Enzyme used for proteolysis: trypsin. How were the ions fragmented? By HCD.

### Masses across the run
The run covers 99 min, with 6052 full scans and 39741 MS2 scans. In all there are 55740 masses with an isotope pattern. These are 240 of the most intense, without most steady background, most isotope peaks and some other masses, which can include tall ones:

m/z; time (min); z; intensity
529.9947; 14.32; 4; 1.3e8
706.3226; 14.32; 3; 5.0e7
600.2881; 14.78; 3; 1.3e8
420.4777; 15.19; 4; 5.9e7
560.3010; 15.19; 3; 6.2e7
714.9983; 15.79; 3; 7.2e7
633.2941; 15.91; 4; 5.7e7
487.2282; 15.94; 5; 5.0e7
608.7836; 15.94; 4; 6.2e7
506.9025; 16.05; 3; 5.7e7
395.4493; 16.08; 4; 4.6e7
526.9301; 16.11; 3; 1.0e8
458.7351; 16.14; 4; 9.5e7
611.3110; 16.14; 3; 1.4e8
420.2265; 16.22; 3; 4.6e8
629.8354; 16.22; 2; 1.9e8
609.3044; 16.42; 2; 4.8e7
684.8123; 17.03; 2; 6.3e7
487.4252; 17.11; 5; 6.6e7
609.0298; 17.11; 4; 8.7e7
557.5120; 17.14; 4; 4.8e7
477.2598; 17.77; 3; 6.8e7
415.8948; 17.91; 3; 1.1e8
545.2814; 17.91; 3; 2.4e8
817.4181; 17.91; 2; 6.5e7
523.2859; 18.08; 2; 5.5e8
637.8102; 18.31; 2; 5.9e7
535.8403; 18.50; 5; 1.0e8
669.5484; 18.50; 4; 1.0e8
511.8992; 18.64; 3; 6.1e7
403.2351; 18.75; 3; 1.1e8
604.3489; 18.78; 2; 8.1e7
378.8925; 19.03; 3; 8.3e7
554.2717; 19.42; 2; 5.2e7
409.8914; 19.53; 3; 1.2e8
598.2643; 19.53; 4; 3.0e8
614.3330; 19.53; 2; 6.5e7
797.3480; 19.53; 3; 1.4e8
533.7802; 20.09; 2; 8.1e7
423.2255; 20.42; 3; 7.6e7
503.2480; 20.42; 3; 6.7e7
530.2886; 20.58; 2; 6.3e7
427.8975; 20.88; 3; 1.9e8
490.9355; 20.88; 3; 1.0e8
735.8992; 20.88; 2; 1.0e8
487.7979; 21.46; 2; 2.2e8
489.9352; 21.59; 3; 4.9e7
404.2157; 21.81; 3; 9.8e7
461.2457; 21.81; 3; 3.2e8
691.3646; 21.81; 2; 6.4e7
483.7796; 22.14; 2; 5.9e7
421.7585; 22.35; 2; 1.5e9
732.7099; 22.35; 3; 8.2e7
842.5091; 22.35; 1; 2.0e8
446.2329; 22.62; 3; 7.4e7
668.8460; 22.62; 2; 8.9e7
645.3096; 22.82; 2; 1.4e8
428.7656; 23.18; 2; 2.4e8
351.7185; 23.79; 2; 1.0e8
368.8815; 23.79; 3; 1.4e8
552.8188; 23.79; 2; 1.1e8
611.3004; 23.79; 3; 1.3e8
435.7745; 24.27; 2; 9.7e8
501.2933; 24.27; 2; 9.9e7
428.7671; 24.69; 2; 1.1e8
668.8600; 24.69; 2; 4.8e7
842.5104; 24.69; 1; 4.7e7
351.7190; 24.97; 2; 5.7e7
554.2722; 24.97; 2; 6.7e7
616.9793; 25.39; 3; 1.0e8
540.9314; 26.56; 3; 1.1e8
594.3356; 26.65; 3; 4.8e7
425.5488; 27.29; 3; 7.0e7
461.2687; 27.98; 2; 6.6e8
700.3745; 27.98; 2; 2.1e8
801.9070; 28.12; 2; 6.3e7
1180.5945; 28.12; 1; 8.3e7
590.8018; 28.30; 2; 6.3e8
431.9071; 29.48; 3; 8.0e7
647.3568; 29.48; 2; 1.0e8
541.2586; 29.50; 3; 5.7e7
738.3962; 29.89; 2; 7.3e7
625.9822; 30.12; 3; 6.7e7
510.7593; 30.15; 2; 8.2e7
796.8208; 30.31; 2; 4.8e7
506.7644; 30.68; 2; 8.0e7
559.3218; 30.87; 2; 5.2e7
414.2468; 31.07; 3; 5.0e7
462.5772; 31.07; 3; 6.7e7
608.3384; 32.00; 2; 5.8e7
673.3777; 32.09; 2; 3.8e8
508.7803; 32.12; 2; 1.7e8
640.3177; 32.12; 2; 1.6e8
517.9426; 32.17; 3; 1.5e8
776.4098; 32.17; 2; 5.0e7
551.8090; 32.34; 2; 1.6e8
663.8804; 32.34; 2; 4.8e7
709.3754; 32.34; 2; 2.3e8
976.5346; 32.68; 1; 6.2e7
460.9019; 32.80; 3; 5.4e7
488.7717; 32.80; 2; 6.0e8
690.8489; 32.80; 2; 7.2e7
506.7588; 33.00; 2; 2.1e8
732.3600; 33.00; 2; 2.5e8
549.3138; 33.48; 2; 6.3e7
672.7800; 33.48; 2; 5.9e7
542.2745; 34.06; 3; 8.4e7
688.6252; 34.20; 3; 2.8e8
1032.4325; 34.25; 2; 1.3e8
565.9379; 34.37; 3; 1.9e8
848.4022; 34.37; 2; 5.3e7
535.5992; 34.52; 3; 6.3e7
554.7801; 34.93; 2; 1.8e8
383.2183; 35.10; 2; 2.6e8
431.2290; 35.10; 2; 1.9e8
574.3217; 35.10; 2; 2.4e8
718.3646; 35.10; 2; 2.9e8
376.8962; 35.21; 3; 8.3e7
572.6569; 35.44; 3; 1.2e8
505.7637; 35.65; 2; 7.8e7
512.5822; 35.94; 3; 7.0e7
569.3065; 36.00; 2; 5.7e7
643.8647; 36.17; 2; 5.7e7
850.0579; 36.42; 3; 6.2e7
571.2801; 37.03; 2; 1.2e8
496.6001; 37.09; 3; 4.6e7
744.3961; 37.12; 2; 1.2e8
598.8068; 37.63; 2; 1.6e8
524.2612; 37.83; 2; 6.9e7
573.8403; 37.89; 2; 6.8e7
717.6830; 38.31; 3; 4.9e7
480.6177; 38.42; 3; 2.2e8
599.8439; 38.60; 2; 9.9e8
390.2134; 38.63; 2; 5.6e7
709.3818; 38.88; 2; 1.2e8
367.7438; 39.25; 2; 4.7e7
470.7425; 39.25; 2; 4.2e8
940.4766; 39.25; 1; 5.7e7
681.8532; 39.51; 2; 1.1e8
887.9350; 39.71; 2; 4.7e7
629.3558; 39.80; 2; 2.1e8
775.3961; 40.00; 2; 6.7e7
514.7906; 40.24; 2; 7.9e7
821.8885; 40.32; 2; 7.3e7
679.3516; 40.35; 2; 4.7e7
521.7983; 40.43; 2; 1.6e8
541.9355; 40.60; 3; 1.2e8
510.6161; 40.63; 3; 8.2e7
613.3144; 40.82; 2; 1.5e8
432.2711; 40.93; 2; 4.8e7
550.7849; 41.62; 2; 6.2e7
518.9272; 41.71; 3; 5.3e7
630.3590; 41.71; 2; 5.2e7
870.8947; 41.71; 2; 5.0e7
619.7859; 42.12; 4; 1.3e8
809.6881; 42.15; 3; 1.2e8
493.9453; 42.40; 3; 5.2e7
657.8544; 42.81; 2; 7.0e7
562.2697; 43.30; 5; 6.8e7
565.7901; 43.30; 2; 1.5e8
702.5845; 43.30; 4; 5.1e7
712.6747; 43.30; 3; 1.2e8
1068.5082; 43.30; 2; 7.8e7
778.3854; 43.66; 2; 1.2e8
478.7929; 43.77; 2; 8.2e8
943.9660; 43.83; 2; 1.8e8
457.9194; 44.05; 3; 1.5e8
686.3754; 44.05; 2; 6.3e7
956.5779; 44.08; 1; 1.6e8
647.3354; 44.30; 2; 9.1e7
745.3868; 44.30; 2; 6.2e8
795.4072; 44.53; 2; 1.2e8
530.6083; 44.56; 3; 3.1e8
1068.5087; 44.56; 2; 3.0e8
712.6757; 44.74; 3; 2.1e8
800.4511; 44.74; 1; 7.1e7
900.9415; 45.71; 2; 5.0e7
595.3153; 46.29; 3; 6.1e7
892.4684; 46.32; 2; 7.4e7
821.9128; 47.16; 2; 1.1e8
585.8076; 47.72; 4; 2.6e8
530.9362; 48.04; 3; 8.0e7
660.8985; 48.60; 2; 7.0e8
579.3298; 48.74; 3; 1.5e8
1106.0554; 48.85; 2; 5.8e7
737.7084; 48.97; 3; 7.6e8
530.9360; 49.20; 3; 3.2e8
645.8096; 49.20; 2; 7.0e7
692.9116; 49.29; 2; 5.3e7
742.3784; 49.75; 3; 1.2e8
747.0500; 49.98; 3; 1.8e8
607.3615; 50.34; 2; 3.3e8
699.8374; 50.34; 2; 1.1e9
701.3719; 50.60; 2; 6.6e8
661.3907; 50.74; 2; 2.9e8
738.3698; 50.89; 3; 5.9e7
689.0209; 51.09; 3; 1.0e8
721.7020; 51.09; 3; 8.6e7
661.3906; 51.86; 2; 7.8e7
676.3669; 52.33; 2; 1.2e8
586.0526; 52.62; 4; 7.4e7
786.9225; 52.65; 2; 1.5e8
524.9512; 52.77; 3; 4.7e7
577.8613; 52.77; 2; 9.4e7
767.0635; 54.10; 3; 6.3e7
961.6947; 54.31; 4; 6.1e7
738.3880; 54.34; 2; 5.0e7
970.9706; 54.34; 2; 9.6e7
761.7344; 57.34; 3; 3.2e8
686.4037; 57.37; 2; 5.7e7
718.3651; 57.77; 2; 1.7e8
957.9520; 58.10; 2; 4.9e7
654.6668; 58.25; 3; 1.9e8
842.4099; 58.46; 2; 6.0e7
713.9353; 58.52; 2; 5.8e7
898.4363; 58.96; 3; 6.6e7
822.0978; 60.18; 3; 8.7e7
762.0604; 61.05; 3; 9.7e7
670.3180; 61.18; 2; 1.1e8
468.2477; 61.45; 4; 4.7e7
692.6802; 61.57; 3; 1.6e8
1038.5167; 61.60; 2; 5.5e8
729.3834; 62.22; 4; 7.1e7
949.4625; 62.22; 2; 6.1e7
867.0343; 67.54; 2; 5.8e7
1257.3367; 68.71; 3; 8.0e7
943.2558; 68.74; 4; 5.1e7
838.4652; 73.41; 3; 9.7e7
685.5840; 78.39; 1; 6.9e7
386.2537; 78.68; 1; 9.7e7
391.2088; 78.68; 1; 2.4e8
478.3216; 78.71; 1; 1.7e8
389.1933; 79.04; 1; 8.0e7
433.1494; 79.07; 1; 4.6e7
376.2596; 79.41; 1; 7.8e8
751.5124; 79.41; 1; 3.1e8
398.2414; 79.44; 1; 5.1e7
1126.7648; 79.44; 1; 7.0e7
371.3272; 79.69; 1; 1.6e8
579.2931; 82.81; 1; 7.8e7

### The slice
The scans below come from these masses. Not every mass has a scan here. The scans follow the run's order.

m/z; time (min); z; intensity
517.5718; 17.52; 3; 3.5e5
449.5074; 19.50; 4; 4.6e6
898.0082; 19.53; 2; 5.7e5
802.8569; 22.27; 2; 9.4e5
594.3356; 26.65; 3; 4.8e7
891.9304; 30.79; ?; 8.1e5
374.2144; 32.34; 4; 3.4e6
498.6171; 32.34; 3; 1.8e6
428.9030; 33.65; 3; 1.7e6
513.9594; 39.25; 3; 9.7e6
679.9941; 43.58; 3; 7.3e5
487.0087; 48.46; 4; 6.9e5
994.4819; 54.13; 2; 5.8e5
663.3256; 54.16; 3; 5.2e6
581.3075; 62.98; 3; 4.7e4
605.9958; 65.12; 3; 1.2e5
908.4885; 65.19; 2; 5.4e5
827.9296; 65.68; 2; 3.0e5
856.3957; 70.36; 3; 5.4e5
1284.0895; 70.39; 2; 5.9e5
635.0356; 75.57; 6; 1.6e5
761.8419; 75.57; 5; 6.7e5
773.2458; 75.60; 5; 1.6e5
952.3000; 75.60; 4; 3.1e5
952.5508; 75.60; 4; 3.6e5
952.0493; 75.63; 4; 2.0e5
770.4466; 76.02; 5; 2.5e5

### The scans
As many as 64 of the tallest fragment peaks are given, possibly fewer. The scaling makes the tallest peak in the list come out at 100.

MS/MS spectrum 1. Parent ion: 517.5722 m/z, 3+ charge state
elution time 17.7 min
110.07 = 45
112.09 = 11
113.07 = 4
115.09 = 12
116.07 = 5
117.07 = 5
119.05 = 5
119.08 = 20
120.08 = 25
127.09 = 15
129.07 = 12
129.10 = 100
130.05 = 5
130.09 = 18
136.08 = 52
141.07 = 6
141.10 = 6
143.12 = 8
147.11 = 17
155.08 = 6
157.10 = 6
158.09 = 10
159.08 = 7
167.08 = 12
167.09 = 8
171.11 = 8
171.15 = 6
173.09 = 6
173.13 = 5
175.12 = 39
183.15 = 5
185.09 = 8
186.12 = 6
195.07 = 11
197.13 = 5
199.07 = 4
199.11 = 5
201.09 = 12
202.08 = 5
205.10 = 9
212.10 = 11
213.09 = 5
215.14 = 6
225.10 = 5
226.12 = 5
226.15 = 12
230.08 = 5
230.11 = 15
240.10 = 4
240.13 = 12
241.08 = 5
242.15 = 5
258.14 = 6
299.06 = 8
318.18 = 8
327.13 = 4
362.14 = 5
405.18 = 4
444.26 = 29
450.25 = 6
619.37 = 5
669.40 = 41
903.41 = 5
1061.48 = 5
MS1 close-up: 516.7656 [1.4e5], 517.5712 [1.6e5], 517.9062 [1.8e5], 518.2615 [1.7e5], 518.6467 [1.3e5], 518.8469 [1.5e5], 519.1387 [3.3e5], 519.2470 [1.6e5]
Call: TQYPSAGSH[+57.0215]DQFR (confidence 30%); else TQYPSAGSHD[+57.0215]QFR (confidence 5%); else none of these (confidence 65%)
These differ only in where the modification sits.
Annotation for the first candidate: 175.12 (y1+ +R), 450.25 (y3+ +QF), 903.41 (y7+), 1061.48 (y9+ +SA), 230.11 (b2+ +TQ), 158.09 (y1-NH3+), 212.10 (b2-H2O+), 213.09 (b2-NH3+), 110.07 (H immonium), 112.09 (R-NH3 immonium), 120.08 (F immonium), 136.08 (Y immonium)

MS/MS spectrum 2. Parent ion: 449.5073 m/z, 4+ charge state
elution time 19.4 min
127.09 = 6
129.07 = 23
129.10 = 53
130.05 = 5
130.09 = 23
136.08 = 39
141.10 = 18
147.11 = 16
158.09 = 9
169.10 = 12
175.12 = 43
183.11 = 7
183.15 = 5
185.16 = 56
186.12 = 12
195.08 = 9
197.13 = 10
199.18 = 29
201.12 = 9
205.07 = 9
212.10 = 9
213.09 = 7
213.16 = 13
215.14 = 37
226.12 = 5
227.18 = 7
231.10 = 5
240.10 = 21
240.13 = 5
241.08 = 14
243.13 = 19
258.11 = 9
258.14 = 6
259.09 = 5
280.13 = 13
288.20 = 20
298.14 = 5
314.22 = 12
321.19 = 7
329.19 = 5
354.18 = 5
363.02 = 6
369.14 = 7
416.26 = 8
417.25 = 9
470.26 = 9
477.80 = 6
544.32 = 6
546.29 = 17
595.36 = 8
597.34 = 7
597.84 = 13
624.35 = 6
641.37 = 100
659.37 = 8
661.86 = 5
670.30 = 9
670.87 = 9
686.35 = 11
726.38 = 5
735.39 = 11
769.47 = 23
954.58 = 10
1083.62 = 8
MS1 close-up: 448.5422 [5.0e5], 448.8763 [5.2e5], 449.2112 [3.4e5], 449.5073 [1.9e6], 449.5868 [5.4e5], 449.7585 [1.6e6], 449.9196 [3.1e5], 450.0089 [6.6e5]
Call: VLLEEQEK[+57.0215]KPQQLR (confidence 85%); else none of these (confidence 15%)
Annotation: 175.12 (y1+ +R), 288.20 (y2+ +L), 416.26 (y3+ +Q), 544.32 (y4+ +Q), 641.37 (y5+ +P), 321.19 (y5++), 769.47 (y6+ +K), 954.58 (y7+ +K[+57.0215]), 477.80 (y7++), 1083.62 (y8+ +E), 670.87 (y10++ +EQ), 735.39 (y11++ +E), 213.16 (b2+ +VL), 158.09 (y1-NH3+), 624.35 (y5-NH3+), 597.34 (y9-H2O++), 597.84 (y9-NH3++), 661.86 (y10-H2O++), 726.38 (y11-H2O++), 185.16 (a2+), 354.18 (PQQ internal)

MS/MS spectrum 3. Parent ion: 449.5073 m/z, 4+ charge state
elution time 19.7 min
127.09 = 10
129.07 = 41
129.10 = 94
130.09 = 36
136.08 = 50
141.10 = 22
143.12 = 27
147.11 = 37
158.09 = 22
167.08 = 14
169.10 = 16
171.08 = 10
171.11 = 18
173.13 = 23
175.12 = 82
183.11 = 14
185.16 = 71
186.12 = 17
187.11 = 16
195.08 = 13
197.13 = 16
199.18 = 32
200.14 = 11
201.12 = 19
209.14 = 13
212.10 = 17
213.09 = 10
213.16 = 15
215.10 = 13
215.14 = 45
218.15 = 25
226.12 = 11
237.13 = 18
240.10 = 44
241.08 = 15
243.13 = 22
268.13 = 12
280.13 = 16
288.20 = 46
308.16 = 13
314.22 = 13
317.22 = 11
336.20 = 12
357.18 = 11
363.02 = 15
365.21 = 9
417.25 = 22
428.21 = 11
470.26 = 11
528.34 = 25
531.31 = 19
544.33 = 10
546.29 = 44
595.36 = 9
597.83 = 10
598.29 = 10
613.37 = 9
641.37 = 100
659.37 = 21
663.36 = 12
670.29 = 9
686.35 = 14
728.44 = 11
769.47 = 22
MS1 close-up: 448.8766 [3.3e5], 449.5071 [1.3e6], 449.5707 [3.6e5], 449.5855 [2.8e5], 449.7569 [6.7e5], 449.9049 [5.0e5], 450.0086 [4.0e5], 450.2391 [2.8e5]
Same neutral mass and time as scan 2, whose b2+, y2+, y4+, y5+ and y6+ are here too. So it is probably the same peptide, although on its own this scan gives no match.
Call: no reliable match

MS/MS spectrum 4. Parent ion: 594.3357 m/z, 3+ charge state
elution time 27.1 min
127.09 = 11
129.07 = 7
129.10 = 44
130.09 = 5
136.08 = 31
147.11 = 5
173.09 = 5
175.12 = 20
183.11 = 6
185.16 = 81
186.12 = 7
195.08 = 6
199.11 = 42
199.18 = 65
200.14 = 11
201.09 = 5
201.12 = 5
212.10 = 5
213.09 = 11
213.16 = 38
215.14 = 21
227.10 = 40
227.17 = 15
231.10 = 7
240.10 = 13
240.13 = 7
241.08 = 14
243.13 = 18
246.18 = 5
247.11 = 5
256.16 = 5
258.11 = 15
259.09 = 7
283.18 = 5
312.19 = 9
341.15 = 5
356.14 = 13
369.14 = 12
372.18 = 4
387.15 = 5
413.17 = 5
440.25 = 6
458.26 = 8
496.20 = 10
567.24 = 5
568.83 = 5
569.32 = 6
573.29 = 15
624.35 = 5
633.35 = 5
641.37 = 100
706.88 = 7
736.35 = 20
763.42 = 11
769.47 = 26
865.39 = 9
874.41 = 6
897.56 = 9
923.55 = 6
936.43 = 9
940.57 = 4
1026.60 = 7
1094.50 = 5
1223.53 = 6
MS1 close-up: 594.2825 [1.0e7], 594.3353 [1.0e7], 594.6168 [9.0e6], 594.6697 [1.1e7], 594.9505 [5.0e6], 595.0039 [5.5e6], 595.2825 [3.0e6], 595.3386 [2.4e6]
Call: not identified

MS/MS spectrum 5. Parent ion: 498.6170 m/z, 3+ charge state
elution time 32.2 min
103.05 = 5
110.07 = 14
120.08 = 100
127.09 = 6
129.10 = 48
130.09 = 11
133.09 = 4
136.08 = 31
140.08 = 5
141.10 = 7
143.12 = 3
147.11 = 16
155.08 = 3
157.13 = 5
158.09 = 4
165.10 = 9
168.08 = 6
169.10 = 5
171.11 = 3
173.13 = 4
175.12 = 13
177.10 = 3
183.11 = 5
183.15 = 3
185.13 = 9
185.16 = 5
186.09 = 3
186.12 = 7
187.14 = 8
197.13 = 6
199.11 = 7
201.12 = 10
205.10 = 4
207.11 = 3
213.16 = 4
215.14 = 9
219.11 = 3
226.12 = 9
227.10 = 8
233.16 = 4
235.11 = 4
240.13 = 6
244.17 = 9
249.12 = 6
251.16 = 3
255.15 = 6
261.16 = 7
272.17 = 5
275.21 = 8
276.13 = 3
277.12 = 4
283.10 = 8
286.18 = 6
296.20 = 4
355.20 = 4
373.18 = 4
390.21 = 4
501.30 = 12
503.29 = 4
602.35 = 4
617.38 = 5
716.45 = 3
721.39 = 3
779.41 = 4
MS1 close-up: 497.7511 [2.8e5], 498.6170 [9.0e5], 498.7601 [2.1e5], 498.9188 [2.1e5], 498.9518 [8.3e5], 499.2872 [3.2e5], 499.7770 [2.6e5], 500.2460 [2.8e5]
Call: FGK[+57.0215]LFEITPEKK (confidence 55%); else [+57.0215]-FGKLFEITPEKK (confidence 10%); else none of these (confidence 35%)
These differ only in where the modification sits.
Annotation for the first candidate: 147.11 (y1+ +K), 275.21 (y2+ +K), 501.30 (y4+ +PE), 251.16 (y4++), 602.35 (y5+ +T), 503.29 (b4+), 779.41 (b6+ +FE), 129.10 (y1-H2O+), 130.09 (y1-NH3+), 373.18 (b3-NH3+), 177.10 (a2+), 355.20 (PEK internal), 120.08 (F immonium)

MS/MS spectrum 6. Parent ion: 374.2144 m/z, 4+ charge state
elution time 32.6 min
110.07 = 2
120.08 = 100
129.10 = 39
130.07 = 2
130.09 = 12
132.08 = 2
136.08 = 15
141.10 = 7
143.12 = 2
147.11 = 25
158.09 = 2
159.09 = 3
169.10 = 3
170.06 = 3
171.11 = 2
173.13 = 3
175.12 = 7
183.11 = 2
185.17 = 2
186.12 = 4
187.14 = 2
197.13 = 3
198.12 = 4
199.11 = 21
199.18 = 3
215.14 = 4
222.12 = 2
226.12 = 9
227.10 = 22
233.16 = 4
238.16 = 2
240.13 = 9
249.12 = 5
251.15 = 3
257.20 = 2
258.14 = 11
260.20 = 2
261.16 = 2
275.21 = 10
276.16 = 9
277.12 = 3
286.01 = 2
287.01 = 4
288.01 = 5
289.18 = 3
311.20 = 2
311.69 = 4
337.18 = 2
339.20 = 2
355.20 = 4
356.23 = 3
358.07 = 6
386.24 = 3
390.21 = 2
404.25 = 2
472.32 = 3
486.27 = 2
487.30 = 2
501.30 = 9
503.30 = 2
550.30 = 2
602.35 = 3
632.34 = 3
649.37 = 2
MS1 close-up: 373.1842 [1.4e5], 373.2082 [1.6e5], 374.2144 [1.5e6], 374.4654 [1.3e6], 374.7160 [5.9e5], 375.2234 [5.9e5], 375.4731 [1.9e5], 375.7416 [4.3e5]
Call: [+57.0215]-FGKLFEITPEKK (confidence 35%); else FGK[+57.0215]LFEITPEKK (confidence 35%); else none of these (confidence 30%)
These differ only in where the modification sits.
Annotation for the first candidate: 147.11 (y1+ +K), 275.21 (y2+ +K), 404.25 (y3+ +E), 501.30 (y4+ +P), 251.15 (y4++), 602.35 (y5+ +T), 503.30 (b4+), 129.10 (y1-H2O+), 130.09 (y1-NH3+), 257.20 (y2-H2O+), 386.24 (y3-H2O+), 486.27 (b4-NH3+), 337.18 (PEK-H2O internal), 355.20 (PEK internal), 120.08 (F immonium)

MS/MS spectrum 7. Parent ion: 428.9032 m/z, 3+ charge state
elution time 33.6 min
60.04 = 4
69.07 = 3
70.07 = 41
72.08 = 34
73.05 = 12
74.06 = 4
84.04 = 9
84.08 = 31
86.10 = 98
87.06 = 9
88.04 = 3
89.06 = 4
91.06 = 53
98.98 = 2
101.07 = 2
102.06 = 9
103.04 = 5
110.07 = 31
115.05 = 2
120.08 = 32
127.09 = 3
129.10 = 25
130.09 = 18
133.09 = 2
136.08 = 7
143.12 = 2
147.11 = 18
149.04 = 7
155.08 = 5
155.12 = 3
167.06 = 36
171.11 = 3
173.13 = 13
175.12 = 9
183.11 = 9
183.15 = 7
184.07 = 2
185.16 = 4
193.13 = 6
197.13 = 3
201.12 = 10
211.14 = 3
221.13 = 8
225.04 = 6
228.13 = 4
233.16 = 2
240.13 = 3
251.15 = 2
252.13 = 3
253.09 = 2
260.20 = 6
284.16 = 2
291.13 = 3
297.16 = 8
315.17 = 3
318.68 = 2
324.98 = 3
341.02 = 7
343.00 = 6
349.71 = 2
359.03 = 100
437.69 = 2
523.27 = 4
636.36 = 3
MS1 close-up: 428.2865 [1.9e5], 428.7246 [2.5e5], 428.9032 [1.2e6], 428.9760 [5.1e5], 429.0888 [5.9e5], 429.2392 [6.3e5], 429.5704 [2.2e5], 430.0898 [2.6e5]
Call: NPLFDHTTVLK (confidence 80%); else none of these (confidence 20%)
Annotation: 147.11 (y1+ +K), 74.06 (y1++), 260.20 (y2+ +L), 349.71 (y6++), 129.10 (y1-H2O+), 130.09 (y1-NH3+), 87.06 (a1+), 70.07 (P immonium), 72.08 (V immonium), 84.08 (K-NH3 immonium), 86.10 (L/I immonium), 88.04 (D immonium), 110.07 (H immonium), 120.08 (F immonium)

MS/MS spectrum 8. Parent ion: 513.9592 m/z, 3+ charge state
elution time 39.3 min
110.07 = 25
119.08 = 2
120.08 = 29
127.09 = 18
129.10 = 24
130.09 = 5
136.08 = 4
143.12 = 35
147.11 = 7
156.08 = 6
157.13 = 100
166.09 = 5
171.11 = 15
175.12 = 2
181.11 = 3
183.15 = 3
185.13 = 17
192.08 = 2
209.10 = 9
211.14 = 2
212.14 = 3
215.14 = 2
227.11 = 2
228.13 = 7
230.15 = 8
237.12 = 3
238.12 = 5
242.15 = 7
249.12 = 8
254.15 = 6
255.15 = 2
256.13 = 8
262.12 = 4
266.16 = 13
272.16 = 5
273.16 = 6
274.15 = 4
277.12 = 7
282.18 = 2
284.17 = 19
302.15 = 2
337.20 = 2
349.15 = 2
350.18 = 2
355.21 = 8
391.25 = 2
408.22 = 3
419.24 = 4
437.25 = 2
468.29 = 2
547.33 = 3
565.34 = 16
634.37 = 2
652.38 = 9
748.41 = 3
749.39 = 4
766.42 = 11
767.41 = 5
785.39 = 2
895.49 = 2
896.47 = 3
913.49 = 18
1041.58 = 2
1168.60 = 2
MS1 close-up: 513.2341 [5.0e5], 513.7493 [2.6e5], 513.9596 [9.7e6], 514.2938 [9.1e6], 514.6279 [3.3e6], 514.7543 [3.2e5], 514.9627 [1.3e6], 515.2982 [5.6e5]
Call: AIGITK[+43.0058]FNSPLAHK (confidence 80%); else [+43.0058]-AIGITKFNSPLAHK (confidence 5%); else none of these (confidence 15%)
These differ only in where the modification sits.
Annotation for the first candidate: 147.11 (y1+ +K), 284.17 (y2+ +H), 355.21 (y3+ +A), 468.29 (y4+ +L), 565.34 (y5+ +P), 652.38 (y6+ +S), 766.42 (y7+ +N), 913.49 (y8+ +F), 185.13 (b2+ +AI), 242.15 (b3+ +G), 129.10 (y1-H2O+), 130.09 (y1-NH3+), 266.16 (y2-H2O+), 337.20 (y3-H2O+), 634.37 (y6-H2O+), 748.41 (y7-H2O+), 749.39 (y7-NH3+), 895.49 (y8-H2O+), 896.47 (y8-NH3+), 1168.60 (y10-NH3+), 157.13 (a2+), 143.12 (IG-CO internal), 171.11 (IG internal), 181.11 (AH-CO internal), 183.15 (PL-CO internal), 209.10 (AH internal), 211.14 (PL internal), 215.14 (IT internal), 254.15 (GIT-H2O internal), 255.15 (TK[+43.0058]-H2O internal), 262.12 (FN internal), 272.16 (GIT internal), 273.16 (TK[+43.0058] internal), 282.18 (PLA internal), 349.15 (FNS internal), 419.24 (PLAH internal), 110.07 (H immonium), 120.08 (F immonium)

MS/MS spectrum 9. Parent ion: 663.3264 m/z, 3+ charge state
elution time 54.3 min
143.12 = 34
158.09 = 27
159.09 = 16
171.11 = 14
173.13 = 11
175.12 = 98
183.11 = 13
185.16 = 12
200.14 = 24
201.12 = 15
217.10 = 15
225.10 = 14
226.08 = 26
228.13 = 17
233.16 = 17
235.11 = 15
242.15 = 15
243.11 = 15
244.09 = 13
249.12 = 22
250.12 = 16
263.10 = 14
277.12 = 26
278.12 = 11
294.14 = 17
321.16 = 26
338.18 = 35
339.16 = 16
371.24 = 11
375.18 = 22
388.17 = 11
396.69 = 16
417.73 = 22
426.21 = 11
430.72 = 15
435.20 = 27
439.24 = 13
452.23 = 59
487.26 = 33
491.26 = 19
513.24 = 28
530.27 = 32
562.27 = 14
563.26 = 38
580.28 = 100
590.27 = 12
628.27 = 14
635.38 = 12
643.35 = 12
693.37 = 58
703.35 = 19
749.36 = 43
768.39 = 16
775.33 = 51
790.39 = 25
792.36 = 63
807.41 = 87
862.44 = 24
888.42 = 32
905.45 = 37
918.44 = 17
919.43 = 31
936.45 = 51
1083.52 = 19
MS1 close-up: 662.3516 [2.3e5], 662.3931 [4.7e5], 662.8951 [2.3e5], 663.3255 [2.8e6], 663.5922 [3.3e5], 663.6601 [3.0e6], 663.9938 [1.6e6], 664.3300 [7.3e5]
Call: FDK[+43.0058]RSDLFENLQNYR (confidence 90%)
Annotation: 175.12 (y1+ +R), 338.18 (y2+ +Y), 452.23 (y3+ +N), 580.28 (y4+ +Q), 693.37 (y5+ +L), 807.41 (y6+ +N), 936.45 (y7+ +E), 1083.52 (y8+ +F), 263.10 (b2+ +FD), 792.36 (b6+), 396.69 (b6++), 905.45 (b7+ +L), 158.09 (y1-NH3+), 321.16 (y2-NH3+), 435.20 (y3-NH3+), 562.27 (y4-H2O+), 563.26 (y4-NH3+), 790.39 (y6-NH3+), 918.44 (y7-H2O+), 919.43 (y7-NH3+), 775.33 (b6-NH3+), 388.17 (b6-NH3++), 888.42 (b7-NH3+), 235.11 (a2+), 200.14 (NL-CO internal), 226.08 (EN-H2O internal), 228.13 (NL internal), 242.15 (LQ internal), 243.11 (QN internal), 244.09 (EN internal), 249.12 (FE-CO internal), 250.12 (NY-CO internal), 277.12 (FE internal), 278.12 (NY internal), 530.27 (DK[+43.0058]RS internal)

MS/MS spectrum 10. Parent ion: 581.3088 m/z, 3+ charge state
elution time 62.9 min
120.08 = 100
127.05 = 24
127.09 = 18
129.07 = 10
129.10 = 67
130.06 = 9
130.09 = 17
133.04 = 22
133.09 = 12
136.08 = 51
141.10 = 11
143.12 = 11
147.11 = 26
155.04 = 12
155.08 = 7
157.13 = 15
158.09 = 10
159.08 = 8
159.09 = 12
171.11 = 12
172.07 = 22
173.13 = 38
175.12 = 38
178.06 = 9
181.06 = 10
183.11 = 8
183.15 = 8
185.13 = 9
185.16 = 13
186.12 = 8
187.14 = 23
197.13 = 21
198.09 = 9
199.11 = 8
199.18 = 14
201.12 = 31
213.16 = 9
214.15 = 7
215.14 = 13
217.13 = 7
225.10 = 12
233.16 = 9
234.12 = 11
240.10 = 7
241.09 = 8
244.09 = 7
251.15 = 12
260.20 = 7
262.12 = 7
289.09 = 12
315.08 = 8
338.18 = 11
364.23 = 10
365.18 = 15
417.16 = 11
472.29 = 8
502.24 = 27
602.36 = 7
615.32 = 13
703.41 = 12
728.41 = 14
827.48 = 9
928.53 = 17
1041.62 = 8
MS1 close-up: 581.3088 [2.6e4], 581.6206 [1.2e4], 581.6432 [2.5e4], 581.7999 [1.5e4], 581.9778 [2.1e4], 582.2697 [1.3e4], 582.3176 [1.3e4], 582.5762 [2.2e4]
Call: GNC[+57.0215]QQIITVLLHSMK (confidence 99%)
Annotation: 147.11 (y1+ +K), 365.18 (y3+ +SM), 502.24 (y4+ +H), 615.32 (y5+ +L), 728.41 (y6+ +L), 827.48 (y7+ +V), 928.53 (y8+ +T), 1041.62 (y9+ +I), 172.07 (b2+ +GN), 129.10 (y1-H2O+), 130.09 (y1-NH3+), 155.04 (b2-NH3+), 315.08 (b3-NH3+), 133.04 (C(cam) immonium)

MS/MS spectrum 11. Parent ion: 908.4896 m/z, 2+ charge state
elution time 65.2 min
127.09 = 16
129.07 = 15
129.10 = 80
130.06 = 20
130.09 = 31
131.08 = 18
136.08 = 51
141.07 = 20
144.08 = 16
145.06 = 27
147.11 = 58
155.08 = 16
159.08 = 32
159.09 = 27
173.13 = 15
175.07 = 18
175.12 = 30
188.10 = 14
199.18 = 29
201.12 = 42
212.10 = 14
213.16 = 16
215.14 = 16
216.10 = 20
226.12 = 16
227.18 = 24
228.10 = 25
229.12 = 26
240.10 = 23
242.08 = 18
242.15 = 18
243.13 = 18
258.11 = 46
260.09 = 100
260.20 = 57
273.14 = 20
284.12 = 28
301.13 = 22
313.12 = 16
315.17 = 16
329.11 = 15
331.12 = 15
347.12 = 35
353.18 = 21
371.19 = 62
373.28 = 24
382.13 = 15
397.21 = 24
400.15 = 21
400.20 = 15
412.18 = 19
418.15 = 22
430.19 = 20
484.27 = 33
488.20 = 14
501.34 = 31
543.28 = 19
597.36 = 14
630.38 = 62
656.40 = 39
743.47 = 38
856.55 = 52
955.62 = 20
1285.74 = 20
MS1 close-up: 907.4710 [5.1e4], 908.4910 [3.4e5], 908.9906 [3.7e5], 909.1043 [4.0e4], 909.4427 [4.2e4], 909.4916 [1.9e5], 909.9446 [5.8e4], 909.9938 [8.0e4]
Call: ASSGDLDNTVLIEQILK (confidence 99%)
Annotation: 147.11 (y1+ +K), 260.20 (y2+ +L), 373.28 (y3+ +I), 501.34 (y4+ +Q), 630.38 (y5+ +E), 743.47 (y6+ +I), 856.55 (y7+ +L), 955.62 (y8+ +V), 1285.74 (y11+ +DNT), 159.08 (b2+ +AS), 418.15 (b5+ +SGD), 129.10 (y1-H2O+), 130.09 (y1-NH3+), 141.07 (b2-H2O+), 228.10 (b3-H2O+), 400.15 (b5-H2O+), 131.08 (a2+), 242.08 (SGD-H2O internal), 260.09 (SGD internal), 313.12 (DNT-H2O internal), 315.17 (NTV internal), 331.12 (DNT internal), 347.12 (SSGD internal), 353.18 (IEQ-H2O internal), 371.19 (IEQ internal), 430.19 (DNTV internal)

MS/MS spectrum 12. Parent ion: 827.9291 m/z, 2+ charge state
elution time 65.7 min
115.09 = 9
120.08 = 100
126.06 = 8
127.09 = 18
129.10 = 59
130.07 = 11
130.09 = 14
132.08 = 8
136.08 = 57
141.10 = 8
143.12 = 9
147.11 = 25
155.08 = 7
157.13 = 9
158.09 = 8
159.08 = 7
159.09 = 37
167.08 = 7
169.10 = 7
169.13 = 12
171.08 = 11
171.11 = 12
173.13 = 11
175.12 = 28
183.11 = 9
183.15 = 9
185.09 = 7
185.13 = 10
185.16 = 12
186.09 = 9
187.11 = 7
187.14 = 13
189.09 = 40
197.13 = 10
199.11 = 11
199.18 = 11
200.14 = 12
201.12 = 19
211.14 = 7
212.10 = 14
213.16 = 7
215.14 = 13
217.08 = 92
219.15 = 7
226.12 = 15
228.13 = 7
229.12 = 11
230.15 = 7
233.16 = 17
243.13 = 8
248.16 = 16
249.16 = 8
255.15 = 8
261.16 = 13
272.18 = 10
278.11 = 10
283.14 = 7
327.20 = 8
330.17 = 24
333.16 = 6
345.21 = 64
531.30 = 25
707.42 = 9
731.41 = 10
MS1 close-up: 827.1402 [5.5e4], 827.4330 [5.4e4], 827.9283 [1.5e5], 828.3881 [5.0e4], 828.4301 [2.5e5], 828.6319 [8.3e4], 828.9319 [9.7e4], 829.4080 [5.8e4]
Call: SELFANYVSIWPTK (confidence 99%)
Annotation: 147.11 (y1+ +K), 248.16 (y2+ +T), 345.21 (y3+ +P), 531.30 (y4+ +W), 731.41 (y6+ +SI), 217.08 (b2+ +SE), 330.17 (b3+ +L), 129.10 (y1-H2O+), 130.09 (y1-NH3+), 230.15 (y2-H2O+), 327.20 (y3-H2O+), 189.09 (a2+), 158.09 (AN-CO internal), 169.10 (VS-H2O internal), 171.11 (PT-CO internal), 173.13 (SI-CO internal), 183.11 (SI-H2O internal), 186.09 (AN internal), 187.11 (VS internal), 199.11 (PT internal), 201.12 (SI internal), 233.16 (LF-CO internal), 261.16 (LF internal), 278.11 (NY internal), 333.16 (FAN internal), 120.08 (F immonium), 136.08 (Y immonium), 159.09 (W immonium)

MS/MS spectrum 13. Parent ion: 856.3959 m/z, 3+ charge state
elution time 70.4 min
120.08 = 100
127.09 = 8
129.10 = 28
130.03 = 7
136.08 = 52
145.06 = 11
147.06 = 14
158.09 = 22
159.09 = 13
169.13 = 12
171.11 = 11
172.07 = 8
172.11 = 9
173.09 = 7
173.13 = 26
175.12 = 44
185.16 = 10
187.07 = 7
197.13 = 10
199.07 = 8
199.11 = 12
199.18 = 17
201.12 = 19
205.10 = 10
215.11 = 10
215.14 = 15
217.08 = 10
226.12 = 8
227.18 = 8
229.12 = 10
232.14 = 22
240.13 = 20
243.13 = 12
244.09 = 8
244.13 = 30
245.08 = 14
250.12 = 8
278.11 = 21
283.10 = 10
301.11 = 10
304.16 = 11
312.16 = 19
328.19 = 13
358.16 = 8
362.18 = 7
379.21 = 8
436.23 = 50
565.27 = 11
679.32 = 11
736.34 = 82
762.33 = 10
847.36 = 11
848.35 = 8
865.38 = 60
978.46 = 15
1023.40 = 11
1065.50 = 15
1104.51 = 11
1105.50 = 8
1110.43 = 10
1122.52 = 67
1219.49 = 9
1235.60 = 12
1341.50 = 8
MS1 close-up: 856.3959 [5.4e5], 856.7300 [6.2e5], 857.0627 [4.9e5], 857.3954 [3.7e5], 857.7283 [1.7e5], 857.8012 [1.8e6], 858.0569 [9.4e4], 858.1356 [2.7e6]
Call: SGVFGSYNYDELIGSLEGNEGFGR (confidence 99%)
Annotation: 175.12 (y1+ +R), 232.14 (y2+ +G), 379.21 (y3+ +F), 436.23 (y4+ +G), 565.27 (y5+ +E), 679.32 (y6+ +N), 736.34 (y7+ +G), 865.38 (y8+ +E), 978.46 (y9+ +L), 1065.50 (y10+ +S), 1122.52 (y11+ +G), 1235.60 (y12+ +I), 145.06 (b2+ +SG), 244.13 (b3+ +V), 1219.49 (b11+), 158.09 (y1-NH3+), 215.11 (y2-NH3+), 362.18 (y3-NH3+), 847.36 (y8-H2O+), 848.35 (y8-NH3+), 1104.51 (y11-H2O+), 1105.50 (y11-NH3+), 226.12 (b3-H2O+), 171.11 (IG internal), 172.07 (GN internal), 173.13 (SL-CO internal), 187.07 (EG internal), 199.18 (LI-CO internal), 201.12 (SL internal), 205.10 (FG internal), 215.14 (EL-CO internal), 217.08 (DE-CO internal), 227.18 (LI internal), 243.13 (EL internal), 244.09 (NE internal), 245.08 (DE internal), 250.12 (YN-CO internal), 278.11 (YN internal), 283.10 (EGN-H2O internal), 301.11 (EGN internal), 358.16 (DEL internal), 120.08 (F immonium), 136.08 (Y immonium)

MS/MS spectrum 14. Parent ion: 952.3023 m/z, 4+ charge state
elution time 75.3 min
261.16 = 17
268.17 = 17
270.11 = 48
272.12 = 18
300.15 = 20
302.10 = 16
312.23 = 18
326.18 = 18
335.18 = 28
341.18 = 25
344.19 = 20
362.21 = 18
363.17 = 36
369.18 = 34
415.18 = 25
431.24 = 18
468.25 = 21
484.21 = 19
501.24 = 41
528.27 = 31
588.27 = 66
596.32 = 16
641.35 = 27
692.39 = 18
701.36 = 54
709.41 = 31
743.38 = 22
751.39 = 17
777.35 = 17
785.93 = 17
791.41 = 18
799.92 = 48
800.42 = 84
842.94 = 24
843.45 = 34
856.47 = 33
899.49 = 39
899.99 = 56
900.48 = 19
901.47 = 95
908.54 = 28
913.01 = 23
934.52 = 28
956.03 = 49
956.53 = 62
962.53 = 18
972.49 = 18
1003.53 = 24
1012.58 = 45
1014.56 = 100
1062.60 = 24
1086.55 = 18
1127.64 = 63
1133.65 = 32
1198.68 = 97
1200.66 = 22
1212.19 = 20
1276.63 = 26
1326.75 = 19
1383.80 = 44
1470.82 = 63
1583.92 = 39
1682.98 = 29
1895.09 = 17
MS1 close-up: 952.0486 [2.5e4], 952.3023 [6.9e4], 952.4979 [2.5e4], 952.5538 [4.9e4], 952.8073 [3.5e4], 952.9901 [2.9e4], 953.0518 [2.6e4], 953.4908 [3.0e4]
Call: AKPHTIFLPQHIDADLILVVLSGKAILTVLSPNDR as its M+1 isotope (confidence 99%)
Annotation: 501.24 (y4+), 588.27 (y5+ +S), 701.36 (y6+ +L), 800.42 (y7+ +V), 901.47 (y8+ +T), 1014.56 (y9+ +L), 1127.64 (y10+ +I), 1198.68 (y11+ +A), 1326.75 (y12+ +K), 1470.82 (y14+ +SG), 1583.92 (y15+ +L), 1682.98 (y16+ +V), 908.54 (b8+), 1133.65 (b10+ +PQ), 1383.80 (b12+ +HI), 692.39 (b12++), 842.94 (b15++ +DAD), 899.49 (b16++ +L), 956.03 (b17++ +I), 1012.58 (b18++ +L), 484.21 (y4-NH3+), 261.16 (IF internal), 300.15 (IDA internal), 302.10 (DAD internal), 312.23 (LVV internal), 344.19 (SGKA internal), 362.21 (TIF internal), 363.17 (PQH internal), 415.18 (IDAD internal), 596.32 (PHTIF internal), 709.41 (PHTIFL internal), 843.45 (b15++ iso1), 899.99 (b16++ iso1), 956.53 (b17++ iso1)

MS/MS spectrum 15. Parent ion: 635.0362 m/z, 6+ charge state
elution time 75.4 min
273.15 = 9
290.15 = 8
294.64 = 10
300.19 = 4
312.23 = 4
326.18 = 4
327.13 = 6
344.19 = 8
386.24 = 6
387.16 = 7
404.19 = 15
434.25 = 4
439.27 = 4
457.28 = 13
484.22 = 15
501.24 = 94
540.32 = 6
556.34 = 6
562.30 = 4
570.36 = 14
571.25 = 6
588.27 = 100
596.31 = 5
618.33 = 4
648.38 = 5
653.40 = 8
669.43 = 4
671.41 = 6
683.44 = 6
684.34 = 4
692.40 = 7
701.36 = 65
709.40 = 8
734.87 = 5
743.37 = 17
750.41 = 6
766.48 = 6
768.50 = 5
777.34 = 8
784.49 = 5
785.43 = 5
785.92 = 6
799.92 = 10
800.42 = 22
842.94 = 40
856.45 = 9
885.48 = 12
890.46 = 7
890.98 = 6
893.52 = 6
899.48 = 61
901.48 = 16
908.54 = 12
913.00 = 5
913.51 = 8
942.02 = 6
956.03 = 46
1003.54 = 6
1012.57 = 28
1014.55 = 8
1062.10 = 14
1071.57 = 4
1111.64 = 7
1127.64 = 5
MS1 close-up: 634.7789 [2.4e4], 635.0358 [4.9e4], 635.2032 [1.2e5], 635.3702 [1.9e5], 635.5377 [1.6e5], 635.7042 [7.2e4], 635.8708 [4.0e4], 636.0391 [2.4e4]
Call: AKPHTIFLPQHIDADLILVVLSGKAILTVLSPNDR (confidence 99%)
Annotation: 290.15 (y2+ +DR), 404.19 (y3+ +N), 501.24 (y4+ +P), 588.27 (y5+ +S), 294.64 (y5++), 701.36 (y6+ +L), 800.42 (y7+ +V), 901.48 (y8+ +T), 1014.55 (y9+ +L), 1127.64 (y10+ +I), 434.25 (b4+), 648.38 (b6+ +TI), 908.54 (b8+ +FL), 692.40 (b12++), 785.43 (b14++ +DA), 842.94 (b15++ +D), 562.30 (b15+++), 899.48 (b16++ +L), 956.03 (b17++ +I), 1012.57 (b18++ +L), 1062.10 (b19++ +V), 1111.64 (b20++ +V), 893.52 (b25+++), 387.16 (y3-NH3+), 484.22 (y4-NH3+), 571.25 (y5-NH3+), 890.98 (b16-NH3++), 273.15 (SGK internal), 300.19 (VLS internal), 312.23 (LVV internal), 327.13 (PND internal), 344.19 (SGKA internal), 386.24 (LSGK internal), 709.40 (PHTIFL internal), 785.92 (b14++ iso1)

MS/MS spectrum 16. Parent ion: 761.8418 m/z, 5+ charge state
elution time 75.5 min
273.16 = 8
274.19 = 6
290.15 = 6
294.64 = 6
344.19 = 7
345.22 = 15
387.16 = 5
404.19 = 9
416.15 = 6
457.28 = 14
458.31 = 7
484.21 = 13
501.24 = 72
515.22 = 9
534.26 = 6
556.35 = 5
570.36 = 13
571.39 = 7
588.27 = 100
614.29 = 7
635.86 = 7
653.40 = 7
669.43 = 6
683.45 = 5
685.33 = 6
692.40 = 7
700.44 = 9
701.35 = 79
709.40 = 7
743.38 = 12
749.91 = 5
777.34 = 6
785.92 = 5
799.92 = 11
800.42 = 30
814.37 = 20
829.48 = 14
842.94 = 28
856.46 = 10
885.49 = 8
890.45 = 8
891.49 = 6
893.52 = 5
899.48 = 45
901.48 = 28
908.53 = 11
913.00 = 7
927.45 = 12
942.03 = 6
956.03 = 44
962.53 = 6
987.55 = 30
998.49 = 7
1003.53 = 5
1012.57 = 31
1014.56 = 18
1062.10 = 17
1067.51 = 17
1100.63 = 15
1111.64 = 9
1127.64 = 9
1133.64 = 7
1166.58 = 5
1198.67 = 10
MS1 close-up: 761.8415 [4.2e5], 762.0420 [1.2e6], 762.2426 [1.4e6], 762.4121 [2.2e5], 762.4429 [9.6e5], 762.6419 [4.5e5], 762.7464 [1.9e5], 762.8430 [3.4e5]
The same neutral mass as scan 15, at another charge and at about the same time. Shared peaks include that scan's y4+, y5+, y5++, y6+, y7+, y8+, y9+ and y10+.
Call: AKPHTIFLPQHIDADLILVVLSGKAILTVLSPNDR (confidence 99%)
Annotation: 290.15 (y2+ +DR), 404.19 (y3+ +N), 501.24 (y4+ +P), 588.27 (y5+ +S), 294.64 (y5++), 701.35 (y6+ +L), 800.42 (y7+ +V), 901.48 (y8+ +T), 1014.56 (y9+ +L), 1127.64 (y10+ +I), 1198.67 (y11+ +A), 908.53 (b8+), 1133.64 (b10+ +PQ), 635.86 (b11++ +H), 692.40 (b12++ +I), 749.91 (b13++ +D), 842.94 (b15++ +AD), 899.48 (b16++ +L), 956.03 (b17++ +I), 1012.57 (b18++ +L), 1062.10 (b19++ +V), 1111.64 (b20++ +V), 893.52 (b25+++), 387.16 (y3-NH3+), 484.21 (y4-NH3+), 273.16 (SGK internal), 344.19 (SGKA internal), 709.40 (PHTIFL internal)
Probable co-eluting peptide: DYHVVAEIASVLSAEELLAVR (3+, m/z 762.08): 274.19 (y2+), 345.22 (y3+), 416.15 (b3+), 515.22 (b4+), 571.39 (y5+), 614.29 (b5+), 685.33 (b6+), 700.44 (y6+), 814.37 (b7+), 829.48 (y7+), 927.45 (b8+), 987.55 (y9+), 998.49 (b9+), 1100.63 (y10+)

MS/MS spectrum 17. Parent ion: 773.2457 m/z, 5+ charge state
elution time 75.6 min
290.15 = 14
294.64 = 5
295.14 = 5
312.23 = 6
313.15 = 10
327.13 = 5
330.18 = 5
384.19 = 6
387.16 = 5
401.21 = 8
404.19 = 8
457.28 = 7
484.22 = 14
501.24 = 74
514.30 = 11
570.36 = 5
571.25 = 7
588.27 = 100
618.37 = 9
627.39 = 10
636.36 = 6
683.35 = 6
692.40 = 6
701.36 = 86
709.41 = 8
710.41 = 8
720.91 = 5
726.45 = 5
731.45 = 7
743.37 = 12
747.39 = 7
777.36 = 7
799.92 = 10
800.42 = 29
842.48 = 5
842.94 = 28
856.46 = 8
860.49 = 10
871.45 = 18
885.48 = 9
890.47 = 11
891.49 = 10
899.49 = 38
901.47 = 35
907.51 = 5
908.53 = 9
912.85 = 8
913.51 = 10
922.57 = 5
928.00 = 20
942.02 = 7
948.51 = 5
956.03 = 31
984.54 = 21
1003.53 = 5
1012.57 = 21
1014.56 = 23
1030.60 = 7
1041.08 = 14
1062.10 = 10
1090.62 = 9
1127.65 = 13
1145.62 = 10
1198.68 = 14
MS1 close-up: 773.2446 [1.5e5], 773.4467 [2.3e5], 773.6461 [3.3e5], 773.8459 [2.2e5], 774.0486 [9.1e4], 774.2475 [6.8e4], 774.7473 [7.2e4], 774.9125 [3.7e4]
Call: AKPHTIFLPQH[+57.0215]IDADLILVVLSGKAILTVLSPNDR (confidence 35%); else AKPHTIFLPQHIDADLILVVLSGK[+57.0215]AILTVLSPNDR (confidence 25%); else none of these (confidence 40%)
These differ only in where the modification sits.
Annotation for the first candidate: 290.15 (y2+ +DR), 404.19 (y3+ +N), 501.24 (y4+ +P), 588.27 (y5+ +S), 294.64 (y5++), 701.36 (y6+ +L), 800.42 (y7+ +V), 901.47 (y8+ +T), 1014.56 (y9+ +L), 1127.65 (y10+ +I), 1198.68 (y11+ +A), 692.40 (y13++ +GK), 908.53 (b8+), 720.91 (b12++), 871.45 (b15++ +DAD), 928.00 (b16++ +L), 984.54 (b17++ +I), 1041.08 (b18++ +L), 1090.62 (b19++ +V), 387.16 (y3-NH3+), 484.22 (y4-NH3+), 571.25 (y5-NH3+), 683.35 (y6-H2O+), 312.23 (LVV internal), 327.13 (PND internal), 709.41 (PHTIFL internal)

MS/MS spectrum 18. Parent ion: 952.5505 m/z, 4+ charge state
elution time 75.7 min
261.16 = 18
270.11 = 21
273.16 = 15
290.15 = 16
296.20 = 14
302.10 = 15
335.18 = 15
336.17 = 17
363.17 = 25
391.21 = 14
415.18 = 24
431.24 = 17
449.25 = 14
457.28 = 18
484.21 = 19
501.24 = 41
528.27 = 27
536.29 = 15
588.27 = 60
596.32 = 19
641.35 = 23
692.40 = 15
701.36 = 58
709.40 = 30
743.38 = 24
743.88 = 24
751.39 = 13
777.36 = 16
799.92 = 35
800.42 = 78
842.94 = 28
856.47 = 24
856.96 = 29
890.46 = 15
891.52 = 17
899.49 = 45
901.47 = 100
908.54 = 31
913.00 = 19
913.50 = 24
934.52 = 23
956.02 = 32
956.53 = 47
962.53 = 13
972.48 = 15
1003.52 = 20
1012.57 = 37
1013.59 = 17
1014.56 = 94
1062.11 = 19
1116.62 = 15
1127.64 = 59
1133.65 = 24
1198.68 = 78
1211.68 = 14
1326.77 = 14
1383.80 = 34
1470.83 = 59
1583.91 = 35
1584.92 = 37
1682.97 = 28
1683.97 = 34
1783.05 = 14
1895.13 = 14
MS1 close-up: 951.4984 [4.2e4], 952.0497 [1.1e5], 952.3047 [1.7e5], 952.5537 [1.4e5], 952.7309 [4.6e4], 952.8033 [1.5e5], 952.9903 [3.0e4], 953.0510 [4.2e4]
Call: AKPHTIFLPQHIDADLILVVLSGKAILTVLSPNDR as its M+2 isotope (confidence 99%)
Annotation: 290.15 (y2+ +DR), 501.24 (y4+ +PN), 588.27 (y5+ +S), 701.36 (y6+ +L), 800.42 (y7+ +V), 901.47 (y8+ +T), 1014.56 (y9+ +L), 1127.64 (y10+ +I), 1198.68 (y11+ +A), 1326.77 (y12+ +K), 1470.83 (y14+ +SG), 1583.91 (y15+ +L), 1682.97 (y16+ +V), 891.52 (y17++ +V), 1895.13 (y18+ +L), 908.54 (b8+), 1133.65 (b10+ +PQ), 1383.80 (b12+ +HI), 692.40 (b12++), 842.94 (b15++ +DAD), 899.49 (b16++ +L), 956.02 (b17++ +I), 1012.57 (b18++ +L), 1062.11 (b19++ +V), 1211.68 (b22++ +VLS), 484.21 (y4-NH3+), 1116.62 (b10-NH3+), 261.16 (IF internal), 273.16 (SGK internal), 302.10 (DAD internal), 336.17 (PHT internal), 363.17 (PQH internal), 415.18 (IDAD internal), 449.25 (PHTI internal), 596.32 (PHTIF internal), 709.40 (PHTIFL internal), 956.53 (b17++ iso1), 1584.92 (y15+ iso1), 1683.97 (y16+ iso1)

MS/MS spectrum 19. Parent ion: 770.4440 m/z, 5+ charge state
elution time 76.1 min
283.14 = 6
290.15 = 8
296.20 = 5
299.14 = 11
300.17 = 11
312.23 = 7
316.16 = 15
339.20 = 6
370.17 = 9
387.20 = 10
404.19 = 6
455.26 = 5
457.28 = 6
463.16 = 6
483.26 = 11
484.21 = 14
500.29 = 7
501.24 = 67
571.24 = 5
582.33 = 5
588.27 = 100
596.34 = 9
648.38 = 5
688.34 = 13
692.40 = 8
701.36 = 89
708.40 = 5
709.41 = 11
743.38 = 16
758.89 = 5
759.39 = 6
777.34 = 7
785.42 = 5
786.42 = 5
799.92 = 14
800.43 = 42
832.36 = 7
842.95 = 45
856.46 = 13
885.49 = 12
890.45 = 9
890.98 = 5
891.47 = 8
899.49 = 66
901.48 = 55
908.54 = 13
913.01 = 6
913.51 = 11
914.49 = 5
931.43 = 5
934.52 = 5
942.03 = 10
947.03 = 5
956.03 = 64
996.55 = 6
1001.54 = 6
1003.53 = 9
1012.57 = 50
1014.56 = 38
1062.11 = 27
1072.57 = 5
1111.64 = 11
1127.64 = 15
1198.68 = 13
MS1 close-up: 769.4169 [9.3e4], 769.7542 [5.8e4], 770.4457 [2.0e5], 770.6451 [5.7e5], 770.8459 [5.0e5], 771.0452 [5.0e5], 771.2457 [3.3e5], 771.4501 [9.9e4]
Call: unknown

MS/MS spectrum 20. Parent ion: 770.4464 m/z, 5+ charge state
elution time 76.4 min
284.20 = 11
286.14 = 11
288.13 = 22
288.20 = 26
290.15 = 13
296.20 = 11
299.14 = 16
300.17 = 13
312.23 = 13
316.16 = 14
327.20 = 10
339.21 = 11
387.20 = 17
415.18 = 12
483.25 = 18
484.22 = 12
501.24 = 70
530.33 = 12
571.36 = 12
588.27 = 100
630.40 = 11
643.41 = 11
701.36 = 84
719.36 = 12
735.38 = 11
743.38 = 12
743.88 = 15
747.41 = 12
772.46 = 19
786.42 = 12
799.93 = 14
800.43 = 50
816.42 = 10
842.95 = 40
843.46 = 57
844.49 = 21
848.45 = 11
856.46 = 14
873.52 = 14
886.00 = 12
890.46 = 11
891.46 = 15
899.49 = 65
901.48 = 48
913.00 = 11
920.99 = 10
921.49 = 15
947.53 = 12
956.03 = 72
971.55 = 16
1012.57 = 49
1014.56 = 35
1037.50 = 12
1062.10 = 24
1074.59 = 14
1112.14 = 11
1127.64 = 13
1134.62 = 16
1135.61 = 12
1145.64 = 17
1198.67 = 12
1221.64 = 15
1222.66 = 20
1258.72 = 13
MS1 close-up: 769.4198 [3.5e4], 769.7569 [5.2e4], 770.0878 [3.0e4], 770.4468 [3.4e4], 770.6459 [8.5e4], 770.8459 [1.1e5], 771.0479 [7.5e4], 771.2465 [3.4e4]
Call: no reliable match

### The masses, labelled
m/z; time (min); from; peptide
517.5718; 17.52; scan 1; TQYPSAGSH[+57.0215]DQFR (only a guess)
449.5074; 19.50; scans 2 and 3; VLLEEQEK[+57.0215]KPQQLR
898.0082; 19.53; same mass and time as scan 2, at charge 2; VLLEEQEK[+57.0215]KPQQLR
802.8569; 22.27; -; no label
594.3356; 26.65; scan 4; no label
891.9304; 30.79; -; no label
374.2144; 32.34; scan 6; [+57.0215]-FGKLFEITPEKK (only a guess)
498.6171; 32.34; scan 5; FGK[+57.0215]LFEITPEKK (uncertain)
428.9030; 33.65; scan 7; NPLFDHTTVLK (uncertain)
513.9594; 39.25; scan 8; AIGITK[+43.0058]FNSPLAHK (site uncertain)
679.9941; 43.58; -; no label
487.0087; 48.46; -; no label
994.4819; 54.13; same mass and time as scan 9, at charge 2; FDK[+43.0058]RSDLFENLQNYR
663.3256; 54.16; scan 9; FDK[+43.0058]RSDLFENLQNYR
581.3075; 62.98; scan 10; GNC[+57.0215]QQIITVLLHSMK
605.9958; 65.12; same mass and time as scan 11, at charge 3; ASSGDLDNTVLIEQILK
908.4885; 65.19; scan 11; ASSGDLDNTVLIEQILK
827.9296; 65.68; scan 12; SELFANYVSIWPTK
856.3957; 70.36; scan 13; SGVFGSYNYDELIGSLEGNEGFGR
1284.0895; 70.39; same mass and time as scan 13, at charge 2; SGVFGSYNYDELIGSLEGNEGFGR
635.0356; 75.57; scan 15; AKPHTIFLPQHIDADLILVVLSGKAILTVLSPNDR
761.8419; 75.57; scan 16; AKPHTIFLPQHIDADLILVVLSGKAILTVLSPNDR
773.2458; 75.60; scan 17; AKPHTIFLPQH[+57.0215]IDADLILVVLSGKAILTVLSPNDR (only a guess)
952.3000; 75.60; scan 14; AKPHTIFLPQHIDADLILVVLSGKAILTVLSPNDR as its M+1 isotope
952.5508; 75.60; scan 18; AKPHTIFLPQHIDADLILVVLSGKAILTVLSPNDR as its M+2 isotope
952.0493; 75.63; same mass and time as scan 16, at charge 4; AKPHTIFLPQHIDADLILVVLSGKAILTVLSPNDR
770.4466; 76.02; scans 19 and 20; no label